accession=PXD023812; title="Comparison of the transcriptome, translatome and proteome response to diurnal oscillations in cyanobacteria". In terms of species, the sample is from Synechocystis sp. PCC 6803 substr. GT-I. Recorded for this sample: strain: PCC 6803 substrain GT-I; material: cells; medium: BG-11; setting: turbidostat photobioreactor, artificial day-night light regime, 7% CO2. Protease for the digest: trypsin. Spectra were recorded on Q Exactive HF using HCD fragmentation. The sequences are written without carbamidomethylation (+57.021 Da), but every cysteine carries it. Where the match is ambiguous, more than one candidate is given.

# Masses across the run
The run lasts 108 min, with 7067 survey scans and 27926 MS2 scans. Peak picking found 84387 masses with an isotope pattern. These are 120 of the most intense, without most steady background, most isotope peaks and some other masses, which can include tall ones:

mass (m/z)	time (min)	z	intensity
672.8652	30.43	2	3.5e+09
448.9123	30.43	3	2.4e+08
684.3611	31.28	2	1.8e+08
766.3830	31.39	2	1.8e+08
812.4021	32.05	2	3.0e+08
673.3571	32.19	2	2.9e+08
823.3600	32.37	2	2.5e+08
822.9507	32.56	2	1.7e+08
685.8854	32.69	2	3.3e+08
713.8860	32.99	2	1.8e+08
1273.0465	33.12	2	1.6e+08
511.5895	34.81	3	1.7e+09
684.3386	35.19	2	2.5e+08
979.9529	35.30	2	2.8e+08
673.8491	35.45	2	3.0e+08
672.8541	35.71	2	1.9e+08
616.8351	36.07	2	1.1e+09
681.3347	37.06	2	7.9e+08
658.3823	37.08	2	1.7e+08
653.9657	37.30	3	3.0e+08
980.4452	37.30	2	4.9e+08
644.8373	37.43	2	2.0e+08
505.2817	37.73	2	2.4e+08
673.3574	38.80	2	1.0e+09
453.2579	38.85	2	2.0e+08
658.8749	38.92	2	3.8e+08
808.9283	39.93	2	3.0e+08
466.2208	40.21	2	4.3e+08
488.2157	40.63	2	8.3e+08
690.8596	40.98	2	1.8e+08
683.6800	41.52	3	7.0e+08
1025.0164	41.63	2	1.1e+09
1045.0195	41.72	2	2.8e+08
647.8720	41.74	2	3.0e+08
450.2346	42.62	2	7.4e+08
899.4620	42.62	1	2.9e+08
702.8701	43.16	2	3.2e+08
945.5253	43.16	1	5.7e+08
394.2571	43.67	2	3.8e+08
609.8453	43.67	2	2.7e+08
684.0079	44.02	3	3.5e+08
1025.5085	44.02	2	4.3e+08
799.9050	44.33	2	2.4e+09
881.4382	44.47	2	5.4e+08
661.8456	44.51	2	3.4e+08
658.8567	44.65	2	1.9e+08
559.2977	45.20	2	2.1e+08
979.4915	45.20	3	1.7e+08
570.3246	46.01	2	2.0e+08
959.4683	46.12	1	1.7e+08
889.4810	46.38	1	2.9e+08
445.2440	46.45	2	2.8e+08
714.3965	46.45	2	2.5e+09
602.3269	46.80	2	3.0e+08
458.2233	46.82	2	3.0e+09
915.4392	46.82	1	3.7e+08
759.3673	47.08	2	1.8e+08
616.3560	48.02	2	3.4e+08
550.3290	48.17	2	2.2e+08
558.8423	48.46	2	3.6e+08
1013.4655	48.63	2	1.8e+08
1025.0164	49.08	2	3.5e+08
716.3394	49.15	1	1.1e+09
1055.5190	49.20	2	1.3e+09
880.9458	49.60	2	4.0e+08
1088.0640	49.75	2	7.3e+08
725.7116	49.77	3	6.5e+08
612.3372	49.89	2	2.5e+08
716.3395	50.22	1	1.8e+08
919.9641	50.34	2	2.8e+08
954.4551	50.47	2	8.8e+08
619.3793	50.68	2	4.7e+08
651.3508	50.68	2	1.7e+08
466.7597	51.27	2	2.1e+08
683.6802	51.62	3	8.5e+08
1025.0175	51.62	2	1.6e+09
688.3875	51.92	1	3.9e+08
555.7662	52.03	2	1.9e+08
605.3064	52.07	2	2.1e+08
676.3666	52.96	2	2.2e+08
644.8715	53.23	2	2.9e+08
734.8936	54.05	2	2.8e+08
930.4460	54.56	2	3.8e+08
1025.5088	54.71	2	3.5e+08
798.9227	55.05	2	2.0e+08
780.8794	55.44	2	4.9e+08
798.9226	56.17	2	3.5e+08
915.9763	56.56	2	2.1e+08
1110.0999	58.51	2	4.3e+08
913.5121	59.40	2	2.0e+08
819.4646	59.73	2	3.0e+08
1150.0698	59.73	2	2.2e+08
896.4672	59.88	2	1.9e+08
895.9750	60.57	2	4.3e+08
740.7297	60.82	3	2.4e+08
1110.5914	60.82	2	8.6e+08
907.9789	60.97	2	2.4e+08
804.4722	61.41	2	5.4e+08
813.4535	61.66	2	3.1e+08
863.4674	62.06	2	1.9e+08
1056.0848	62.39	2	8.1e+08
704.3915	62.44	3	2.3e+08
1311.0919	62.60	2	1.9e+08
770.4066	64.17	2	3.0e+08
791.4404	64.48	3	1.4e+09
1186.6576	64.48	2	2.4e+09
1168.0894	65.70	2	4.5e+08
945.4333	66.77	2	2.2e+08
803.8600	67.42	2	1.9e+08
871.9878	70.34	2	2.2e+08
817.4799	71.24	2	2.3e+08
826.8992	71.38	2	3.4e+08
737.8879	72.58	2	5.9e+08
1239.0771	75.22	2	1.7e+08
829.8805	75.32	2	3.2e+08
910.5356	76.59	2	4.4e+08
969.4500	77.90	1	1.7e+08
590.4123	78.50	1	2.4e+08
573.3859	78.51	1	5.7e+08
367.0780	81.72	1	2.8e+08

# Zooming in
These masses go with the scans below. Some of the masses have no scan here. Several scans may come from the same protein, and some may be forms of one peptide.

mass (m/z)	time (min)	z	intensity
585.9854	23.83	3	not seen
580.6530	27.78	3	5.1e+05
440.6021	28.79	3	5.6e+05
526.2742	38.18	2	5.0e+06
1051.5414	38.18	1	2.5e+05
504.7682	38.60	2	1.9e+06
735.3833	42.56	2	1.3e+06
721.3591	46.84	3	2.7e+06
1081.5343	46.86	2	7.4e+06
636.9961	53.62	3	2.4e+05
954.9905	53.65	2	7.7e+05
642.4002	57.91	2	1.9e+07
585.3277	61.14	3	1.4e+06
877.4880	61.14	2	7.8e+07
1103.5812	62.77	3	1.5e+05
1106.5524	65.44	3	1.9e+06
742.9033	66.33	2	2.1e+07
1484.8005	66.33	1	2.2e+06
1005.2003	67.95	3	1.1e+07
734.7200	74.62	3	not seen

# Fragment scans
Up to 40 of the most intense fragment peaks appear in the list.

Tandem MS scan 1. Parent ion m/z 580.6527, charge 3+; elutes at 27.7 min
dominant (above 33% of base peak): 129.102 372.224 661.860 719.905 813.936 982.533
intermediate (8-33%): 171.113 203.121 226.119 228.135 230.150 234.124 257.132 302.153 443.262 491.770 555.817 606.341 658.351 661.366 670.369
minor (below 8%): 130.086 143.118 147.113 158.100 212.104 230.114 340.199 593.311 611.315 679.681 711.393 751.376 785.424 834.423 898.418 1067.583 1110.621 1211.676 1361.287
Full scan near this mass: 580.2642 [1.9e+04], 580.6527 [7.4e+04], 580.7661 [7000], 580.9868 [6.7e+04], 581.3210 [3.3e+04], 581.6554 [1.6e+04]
Annotation:
mz,ion
147.11,y1
372.22,y3
443.26,y4
658.35,y6
982.53,y9
491.77,y9++
1110.62,y10
555.82,y10++
1211.68,y11
606.34,y11++
670.37,y12++
719.91,y13++
785.42,y14++
813.94,y15++
171.11,b2
302.15,b3
129.10,y1-H2O
130.09,y1-NH3
661.37,y12-H2O++
661.86,y12-NH3++
711.39,y13-NH3++
143.12,a2
212.10,int PN
226.12,int PQ
228.14,int VQ
230.11,int QT
230.15,int TK
340.20,int KPN
611.32,int PNLSQA
Proposed sequence: LGMVQTKPNLSQAPQK - 99%
From: C4-dicarboxylase binding protein (dctP, P73589)

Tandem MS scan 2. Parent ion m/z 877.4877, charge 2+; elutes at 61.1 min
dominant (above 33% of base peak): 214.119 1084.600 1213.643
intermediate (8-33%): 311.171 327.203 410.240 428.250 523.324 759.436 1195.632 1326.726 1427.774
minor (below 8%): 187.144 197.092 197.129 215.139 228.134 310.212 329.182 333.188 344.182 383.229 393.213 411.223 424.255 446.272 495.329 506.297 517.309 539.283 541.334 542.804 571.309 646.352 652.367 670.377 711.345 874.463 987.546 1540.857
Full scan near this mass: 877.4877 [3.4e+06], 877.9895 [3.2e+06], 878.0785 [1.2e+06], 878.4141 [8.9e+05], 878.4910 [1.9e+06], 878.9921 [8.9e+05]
Annotation:
mz,ion
333.19,y3
446.27,y4
517.31,y5
646.35,y6
759.44,y7
874.46,y8
987.55,y9
1084.60,y10
542.80,y10++
1213.64,y11
1326.73,y12
1427.77,y13
1540.86,y14
214.12,b2
327.20,b3
428.25,b4
541.33,b5
670.38,b6
1195.63,y11-H2O
197.09,b2-NH3
410.24,b4-H2O
411.22,b4-NH3
523.32,b5-H2O
652.37,b6-H2O
187.14,int LT-CO
197.13,int LT-H2O
215.14,int LT
228.13,int NL
311.17,int NLT-H2O
329.18,int NLT
344.18,int TIE
Proposed sequence: VNLTIEPIDLEAIASR - 99%
From: N-acetyl-gamma-glutamyl-phosphate reductase (argC, P54899)

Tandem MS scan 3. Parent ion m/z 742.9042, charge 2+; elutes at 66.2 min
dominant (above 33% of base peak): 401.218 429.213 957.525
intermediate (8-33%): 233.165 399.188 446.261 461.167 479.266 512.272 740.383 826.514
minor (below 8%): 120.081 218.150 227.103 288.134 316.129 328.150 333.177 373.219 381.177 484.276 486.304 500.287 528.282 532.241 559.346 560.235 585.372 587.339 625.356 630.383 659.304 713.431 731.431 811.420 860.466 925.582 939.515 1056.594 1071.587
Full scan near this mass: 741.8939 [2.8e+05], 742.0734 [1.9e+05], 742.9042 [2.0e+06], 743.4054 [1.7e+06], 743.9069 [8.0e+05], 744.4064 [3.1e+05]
Annotation:
mz,ion
218.15,y2
333.18,y3
446.26,y4
559.35,y5
630.38,y6
731.43,y7
860.47,y8
957.53,y9
479.27,y9++
1056.59,y10
316.13,b3
429.21,b4
528.28,b5
939.52,y9-H2O
288.13,a3
401.22,a4
500.29,a5
227.10,int PE
328.15,int PET
399.19,int PETA
512.27,int PETAI
625.36,int PETAII
120.08,immonium F
Proposed sequence: [-17.0265]-QGFIVPETAIIDAK - 99%
From: N-acetyl-gamma-glutamyl-phosphate reductase (argC, P54899)

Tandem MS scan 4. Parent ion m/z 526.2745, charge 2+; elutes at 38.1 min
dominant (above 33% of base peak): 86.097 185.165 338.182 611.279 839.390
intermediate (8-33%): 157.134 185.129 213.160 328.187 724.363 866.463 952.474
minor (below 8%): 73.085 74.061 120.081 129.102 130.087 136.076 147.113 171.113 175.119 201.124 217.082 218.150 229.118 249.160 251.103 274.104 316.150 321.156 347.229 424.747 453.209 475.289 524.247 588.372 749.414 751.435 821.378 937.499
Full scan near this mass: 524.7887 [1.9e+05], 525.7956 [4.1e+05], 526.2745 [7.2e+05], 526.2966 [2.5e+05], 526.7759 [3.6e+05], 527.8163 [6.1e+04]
Annotation:
mz,ion
175.12,y1
338.18,y2
453.21,y3
524.25,y4
611.28,y5
724.36,y6
839.39,y7
952.47,y8
213.16,b2
328.19,b3
321.16,y2-NH3
821.38,y7-H2O
185.17,a2
201.12,int LS
229.12,int LD
274.10,int SAD
316.15,int DLS
86.10,immonium L/I
136.08,immonium Y
Proposed sequence: VLDLSADYR - 99%
From: N-acetyl-gamma-glutamyl-phosphate reductase (argC, P54899)

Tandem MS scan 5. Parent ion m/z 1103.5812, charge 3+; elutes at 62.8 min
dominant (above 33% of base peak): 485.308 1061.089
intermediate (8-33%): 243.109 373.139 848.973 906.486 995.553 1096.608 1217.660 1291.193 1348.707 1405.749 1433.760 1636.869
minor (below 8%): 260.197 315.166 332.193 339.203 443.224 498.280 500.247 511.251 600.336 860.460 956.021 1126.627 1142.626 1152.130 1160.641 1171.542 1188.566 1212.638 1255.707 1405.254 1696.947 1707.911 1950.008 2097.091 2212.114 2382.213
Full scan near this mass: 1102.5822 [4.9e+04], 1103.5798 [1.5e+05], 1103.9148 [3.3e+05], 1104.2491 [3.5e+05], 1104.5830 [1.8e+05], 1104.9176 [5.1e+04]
Annotation:
mz,ion
260.20,y2
485.31,y4
600.34,y5
995.55,y10
498.28,y10++
1142.63,y11
1255.71,y12
1696.95,y16
848.97,y16++
906.49,y17++
956.02,y18++
1061.09,y20++
1096.61,y21++
1160.64,y22++
1217.66,y23++
1291.19,y24++
1348.71,y25++
1405.25,y26++
1433.76,y27++
315.17,b3
443.22,b4
500.25,b5
1188.57,b11
1152.13,y22-NH3++
1171.54,b11-NH3
243.11,int NQ
339.20,int PQL
511.25,int PGAAVD
1405.75,y26++ isotope
Proposed sequence: SLNQGLDFNQAPLVDGRLDLFPGAAVDPQLK - 99%
From: Methylenetetrahydrofolate reductase (slr2141, P73677)

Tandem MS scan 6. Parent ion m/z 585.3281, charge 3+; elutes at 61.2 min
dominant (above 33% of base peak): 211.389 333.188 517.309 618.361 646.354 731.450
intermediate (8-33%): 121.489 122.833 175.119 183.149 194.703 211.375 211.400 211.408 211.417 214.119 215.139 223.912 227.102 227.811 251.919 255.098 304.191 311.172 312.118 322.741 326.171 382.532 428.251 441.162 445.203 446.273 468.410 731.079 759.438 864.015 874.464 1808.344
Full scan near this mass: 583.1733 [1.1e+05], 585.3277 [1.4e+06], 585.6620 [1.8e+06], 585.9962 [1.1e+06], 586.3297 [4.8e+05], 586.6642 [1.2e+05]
Same neutral mass as scan 2, at another charge and at about the same time. Recurring here: scan 2's b2, b4, y3, y4, y5, y6, y7 and y8.
Annotation:
mz,ion
175.12,y1
333.19,y3
446.27,y4
517.31,y5
646.35,y6
759.44,y7
874.46,y8
214.12,b2
428.25,b4
326.17,int PID
Proposed sequence: VNLTIEPIDLEAIASR - 99%
From: N-acetyl-gamma-glutamyl-phosphate reductase (argC, P54899)

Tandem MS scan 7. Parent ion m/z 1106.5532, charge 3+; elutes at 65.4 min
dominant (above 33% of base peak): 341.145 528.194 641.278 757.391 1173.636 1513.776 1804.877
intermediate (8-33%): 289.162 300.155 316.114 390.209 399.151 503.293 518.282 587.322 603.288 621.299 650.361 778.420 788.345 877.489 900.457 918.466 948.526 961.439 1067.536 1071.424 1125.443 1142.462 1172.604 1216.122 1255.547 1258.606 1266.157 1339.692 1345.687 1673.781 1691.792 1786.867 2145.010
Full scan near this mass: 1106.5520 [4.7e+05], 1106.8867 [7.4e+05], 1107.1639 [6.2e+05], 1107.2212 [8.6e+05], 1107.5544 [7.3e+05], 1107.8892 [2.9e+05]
Annotation:
mz,ion
289.16,y3
390.21,y4
503.29,y5
650.36,y6
778.42,y7
877.49,y8
948.53,y9
1173.64,y11
587.32,y11++
1345.69,y13
1513.78,y15
757.39,y15++
1067.54,y21++
1172.60,y23++
1216.12,y24++
399.15,b4
528.19,b5
641.28,b6
788.35,b7
1691.79,b16
1804.88,b17
2145.01,b21
1673.78,b16-H2O
1786.87,b17-H2O
300.16,int GEL
316.11,int EGE
341.15,int DPQ
621.30,int PHDASI
Proposed sequence: [-17.0265]-QTEGELFVSPIPHDASIPAGDPQAVQFITGGR - 99%
From: C4-dicarboxylase binding protein (dctP, P73589)

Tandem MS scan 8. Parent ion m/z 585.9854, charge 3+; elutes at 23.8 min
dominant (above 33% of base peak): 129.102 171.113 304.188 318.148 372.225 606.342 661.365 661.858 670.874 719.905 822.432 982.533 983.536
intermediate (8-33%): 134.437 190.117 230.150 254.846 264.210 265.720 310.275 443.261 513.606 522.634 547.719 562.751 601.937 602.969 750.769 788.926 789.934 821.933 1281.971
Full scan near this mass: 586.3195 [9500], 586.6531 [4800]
Compared with scan 1, the neutral mass is about 16.00 Da heavier. Recurring here: scan 1's b2, y3, y4, y9, y11++ and y13++. Shifted by that mass, divided by the ion's charge: scan 1's b3 to 318.15, y15++ to 821.93.
Annotation:
mz,ion
372.23,y3
443.26,y4
982.53,y9
606.34,y11++
719.91,y13++
821.93,y15++
171.11,b2
318.15,b3
129.10,y1-H2O
661.37,y12-H2O++
661.86,y12-NH3++
789.93,y15-CH4SO++
230.15,int TK
822.43,y15++ isotope
Proposed sequence: LGM[+15.9949]VQTKPNLSQAPQK - 90%
From: C4-dicarboxylase binding protein (dctP, P73589)

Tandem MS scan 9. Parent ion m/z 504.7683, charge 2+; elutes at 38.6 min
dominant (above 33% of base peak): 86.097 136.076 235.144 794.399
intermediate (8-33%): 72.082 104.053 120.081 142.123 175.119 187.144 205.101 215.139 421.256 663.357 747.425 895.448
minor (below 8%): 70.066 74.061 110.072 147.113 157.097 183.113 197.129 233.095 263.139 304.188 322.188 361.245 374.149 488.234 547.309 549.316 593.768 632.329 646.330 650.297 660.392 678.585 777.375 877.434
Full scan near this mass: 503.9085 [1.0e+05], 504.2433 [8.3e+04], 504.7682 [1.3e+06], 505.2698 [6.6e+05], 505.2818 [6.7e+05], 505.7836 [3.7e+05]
Annotation:
mz,ion
175.12,y1
322.19,y2
421.26,y3
549.32,y4
663.36,y5
794.40,y6
895.45,y7
215.14,b2
646.33,y5-NH3
777.38,y6-NH3
877.43,y7-H2O
197.13,b2-H2O
187.14,a2
205.10,int TM-CO
233.10,int TM
374.15,int MNQ
72.08,immonium V
74.06,immonium T
86.10,immonium L/I
104.05,immonium M
120.08,immonium F
Proposed sequence: ITMNQVFR - 99%
From: C4-dicarboxylase binding protein (dctP, P73589)
Apparently also in the isolation window: YVSLADTIK/2 at m/z 505.28, with y1 147.11, b2 263.14, y3 361.25, y5 547.31, y6 660.39, y7 747.43

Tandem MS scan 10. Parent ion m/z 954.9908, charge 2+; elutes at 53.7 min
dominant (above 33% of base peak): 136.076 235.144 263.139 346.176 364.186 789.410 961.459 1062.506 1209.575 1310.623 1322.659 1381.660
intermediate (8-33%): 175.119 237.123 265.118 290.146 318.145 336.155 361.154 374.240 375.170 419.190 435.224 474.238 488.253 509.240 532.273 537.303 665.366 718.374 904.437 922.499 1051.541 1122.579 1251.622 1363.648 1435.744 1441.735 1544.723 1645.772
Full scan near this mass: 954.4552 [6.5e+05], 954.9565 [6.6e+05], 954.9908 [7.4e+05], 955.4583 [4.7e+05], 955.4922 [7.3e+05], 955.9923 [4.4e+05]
Annotation:
mz,ion
374.24,y4
537.30,y5
665.37,y7
922.50,y10
1051.54,y11
1122.58,y12
1251.62,y13
1322.66,y14
1435.74,y15
718.37,y15++
361.15,b3
474.24,b4
375.17,int NM[+15.9949]L
488.25,int NM[+15.9949]LL
136.08,immonium Y
Proposed sequence: VNM[+15.9949]LLAEAEGSLGAYGVAK - 99%
From: N-acetyl-gamma-glutamyl-phosphate reductase (argC, P54899)
Apparently also in the isolation window: YVTYATFTGDASVLEDR/2 at m/z 954.45, with y1 175.12, b2 263.14, y2 290.15, b3 364.19, y3 419.19, y4 532.27, y7 789.41, y8 904.44, y9 961.46, y10 1062.51, y11 1209.58, y12 1310.62, y13 1381.66, y14 1544.72, y15 1645.77

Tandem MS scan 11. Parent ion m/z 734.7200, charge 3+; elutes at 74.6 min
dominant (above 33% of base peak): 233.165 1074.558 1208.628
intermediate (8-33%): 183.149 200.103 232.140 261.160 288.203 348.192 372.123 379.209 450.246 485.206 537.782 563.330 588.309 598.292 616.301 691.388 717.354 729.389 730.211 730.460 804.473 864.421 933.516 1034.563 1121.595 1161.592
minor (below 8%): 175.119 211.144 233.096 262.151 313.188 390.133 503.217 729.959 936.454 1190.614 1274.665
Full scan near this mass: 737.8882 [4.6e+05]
Annotation:
mz,ion
175.12,y1
288.20,y2
588.31,y5
717.35,y6
864.42,y7
1074.56,y9
537.78,y9++
1161.59,y10
1274.67,y11
390.13,b3
503.22,b4
616.30,b5
729.39,b6
372.12,b3-H2O
485.21,b4-H2O
598.29,b5-H2O
1208.63,b11-NH3
233.10,a2
183.15,int PL-CO
200.10,int AQ
211.14,int PL
313.19,int IAQ
Proposed sequence: EMELLIAQISPLFENADLR - 99%
From: Slr0468 protein (slr0468, Q55165)
Apparently also in the isolation window: FLSSTELQIAFGR/2 at m/z 734.89, with y2 232.14, b2 261.16, b3 348.19, y3 379.21, y4 450.25, y5 563.33, y6 691.39, y7 804.47, y8 933.52, y9 1034.56, y10 1121.60

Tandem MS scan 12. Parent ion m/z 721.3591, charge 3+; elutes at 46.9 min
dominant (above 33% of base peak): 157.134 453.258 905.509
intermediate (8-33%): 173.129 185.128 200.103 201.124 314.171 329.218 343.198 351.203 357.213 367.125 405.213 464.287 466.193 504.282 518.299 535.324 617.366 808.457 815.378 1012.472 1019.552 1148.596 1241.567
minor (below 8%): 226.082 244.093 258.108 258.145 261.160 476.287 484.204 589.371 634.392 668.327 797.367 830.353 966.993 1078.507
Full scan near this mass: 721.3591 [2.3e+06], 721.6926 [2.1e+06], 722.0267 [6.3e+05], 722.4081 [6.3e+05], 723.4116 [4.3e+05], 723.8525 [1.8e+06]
Annotation:
mz,ion
351.20,y3
464.29,y4
535.32,y5
634.39,y6
808.46,y8
905.51,y9
453.26,y9++
1019.55,y10
1148.60,y11
185.13,b2
314.17,b3
815.38,b8
518.30,y5-NH3
617.37,y6-NH3
668.33,b7-H2O
797.37,b8-H2O
157.13,a2
173.13,int TV-CO
200.10,int AQ
201.12,int TV
226.08,int EN-H2O
244.09,int EN
258.11,int QE
258.15,int GTV
Proposed sequence: ALEN[+0.9840]GTVEAQENPSSVALGFK - 90%
From: C4-dicarboxylase binding protein (dctP, P73589)

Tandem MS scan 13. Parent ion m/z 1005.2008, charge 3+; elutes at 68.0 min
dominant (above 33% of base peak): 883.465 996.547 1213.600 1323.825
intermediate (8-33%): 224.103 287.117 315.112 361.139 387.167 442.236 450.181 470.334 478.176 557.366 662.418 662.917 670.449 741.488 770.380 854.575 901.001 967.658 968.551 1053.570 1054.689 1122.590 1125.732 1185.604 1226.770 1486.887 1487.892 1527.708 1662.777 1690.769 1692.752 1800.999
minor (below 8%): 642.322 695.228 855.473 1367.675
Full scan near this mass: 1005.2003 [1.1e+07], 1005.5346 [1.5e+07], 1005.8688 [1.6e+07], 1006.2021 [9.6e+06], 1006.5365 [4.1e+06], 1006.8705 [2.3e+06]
Annotation:
mz,ion
470.33,y4
557.37,y5
670.45,y6
741.49,y7
854.58,y8
967.66,y9
1054.69,y10
1125.73,y11
1226.77,y12
1323.83,y13
662.42,y13++
1486.89,y14
1801.00,y17
901.00,y17++
642.32,b6
770.38,b7
883.47,b8
442.24,b8++
996.55,b9
1053.57,b10
1213.60,b11
1367.68,b13
1527.71,b14
1690.77,b15
855.47,a8
968.55,a9
1185.60,a11
1662.78,a15
315.11,int GCP
478.18,int PGCY
662.92,y13++ isotope
1487.89,y14 isotope
Proposed sequence: DAIRDAQLIGCPGCYPTASLLALSPLLK - 99%
From: N-acetyl-gamma-glutamyl-phosphate reductase (argC, P54899)

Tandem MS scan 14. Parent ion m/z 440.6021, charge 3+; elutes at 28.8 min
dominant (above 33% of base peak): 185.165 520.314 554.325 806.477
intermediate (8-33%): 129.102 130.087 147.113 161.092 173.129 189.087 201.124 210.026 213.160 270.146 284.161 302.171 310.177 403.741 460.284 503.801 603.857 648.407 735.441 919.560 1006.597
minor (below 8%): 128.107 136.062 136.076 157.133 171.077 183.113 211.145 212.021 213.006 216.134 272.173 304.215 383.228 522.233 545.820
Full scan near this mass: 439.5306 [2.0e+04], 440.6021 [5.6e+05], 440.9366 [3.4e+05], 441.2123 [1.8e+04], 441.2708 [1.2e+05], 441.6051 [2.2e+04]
Annotation:
mz,ion
147.11,y1
310.18,y2
520.31,y4
648.41,y5
735.44,y6
806.48,y7
403.74,y7++
919.56,y8
460.28,y8++
1006.60,y9
503.80,y9++
554.33,y10++
603.86,y11++
213.16,b2
129.10,y1-H2O
130.09,y1-NH3
383.23,b4-H2O
185.17,a2
161.09,int TS-CO
171.08,int TS-H2O
173.13,int VT-CO
183.11,int VT-H2O
189.09,int TS
201.12,int VT
211.15,int PI
216.13,int SK
284.16,int TSI-H2O
302.17,int TSI
136.08,immonium Y
Proposed sequence: IVTSIASKPIYK - 99%
From: C4-dicarboxylase binding protein (dctP, P73589)

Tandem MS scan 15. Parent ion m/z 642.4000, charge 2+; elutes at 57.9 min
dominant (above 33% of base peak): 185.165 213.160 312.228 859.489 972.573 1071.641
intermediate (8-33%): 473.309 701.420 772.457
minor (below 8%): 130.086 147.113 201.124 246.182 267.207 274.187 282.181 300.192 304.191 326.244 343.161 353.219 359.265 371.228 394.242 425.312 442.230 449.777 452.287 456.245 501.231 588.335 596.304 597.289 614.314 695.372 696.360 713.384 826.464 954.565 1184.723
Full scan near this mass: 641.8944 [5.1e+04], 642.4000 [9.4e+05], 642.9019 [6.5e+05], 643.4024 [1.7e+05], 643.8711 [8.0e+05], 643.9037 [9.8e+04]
Annotation:
mz,ion
147.11,y1
246.18,y2
359.27,y3
473.31,y4
588.34,y5
701.42,y6
772.46,y7
859.49,y8
972.57,y9
1071.64,y10
1184.72,y11
213.16,b2
312.23,b3
425.31,b4
130.09,y1-NH3
954.57,y9-H2O
185.17,a2
201.12,int LS
282.18,int VLS-H2O
300.19,int VLS
326.24,int IVL
343.16,int IDN
371.23,int VLSA
442.23,int DNLV
456.25,int IDNL
Proposed sequence: VIVLSAIDNLVK - 99%
From: N-acetyl-gamma-glutamyl-phosphate reductase (argC, P54899)

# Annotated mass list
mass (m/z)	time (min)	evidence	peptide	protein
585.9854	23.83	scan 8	LGM[+15.9949]VQTKPNLSQAPQK	dctP
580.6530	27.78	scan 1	LGMVQTKPNLSQAPQK	dctP
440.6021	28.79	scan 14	IVTSIASKPIYK	dctP
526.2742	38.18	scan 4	VLDLSADYR	argC
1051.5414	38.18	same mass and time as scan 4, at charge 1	VLDLSADYR	argC
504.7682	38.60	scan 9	ITMNQVFR	dctP
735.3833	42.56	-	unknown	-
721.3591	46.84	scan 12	ALEN[+0.9840]GTVEAQENPSSVALGFK	dctP
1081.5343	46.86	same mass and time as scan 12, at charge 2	ALEN[+0.9840]GTVEAQENPSSVALGFK	dctP
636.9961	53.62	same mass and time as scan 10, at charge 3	VNM[+15.9949]LLAEAEGSLGAYGVAK	argC
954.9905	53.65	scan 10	VNM[+15.9949]LLAEAEGSLGAYGVAK	argC
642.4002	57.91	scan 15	VIVLSAIDNLVK	argC
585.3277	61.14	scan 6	VNLTIEPIDLEAIASR	argC
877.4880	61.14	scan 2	VNLTIEPIDLEAIASR	argC
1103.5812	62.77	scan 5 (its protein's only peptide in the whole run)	SLNQGLDFNQAPLVDGRLDLFPGAAVDPQLK	Methylenetetrahydrofolate reductase (P73677) (rests on one peptide)
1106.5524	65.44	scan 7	[-17.0265]-QTEGELFVSPIPHDASIPAGDPQAVQFITGGR	dctP
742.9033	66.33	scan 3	[-17.0265]-QGFIVPETAIIDAK	argC
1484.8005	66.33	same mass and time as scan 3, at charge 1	[-17.0265]-QGFIVPETAIIDAK	argC
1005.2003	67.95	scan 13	DAIRDAQLIGCPGCYPTASLLALSPLLK	argC
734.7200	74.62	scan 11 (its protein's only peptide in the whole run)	EMELLIAQISPLFENADLR	Slr0468 protein (Q55165) (rests on one peptide)

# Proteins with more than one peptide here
- Scans 1, 7, 8, 9, 12 and 14: 5 peptides of C4-dicarboxylase binding protein (dctP, P73589). These scans cover residues 82-113, 183-194, 225-253 and 321-336 of its 369 residues.
- Scans 2, 3, 4, 6, 10, 13 and 15: 6 peptides of N-acetyl-gamma-glutamyl-phosphate reductase (argC, P54899). These scans cover residues 57-72, 99-107, 141-182, 194-212 and 311-322 of its 351 residues.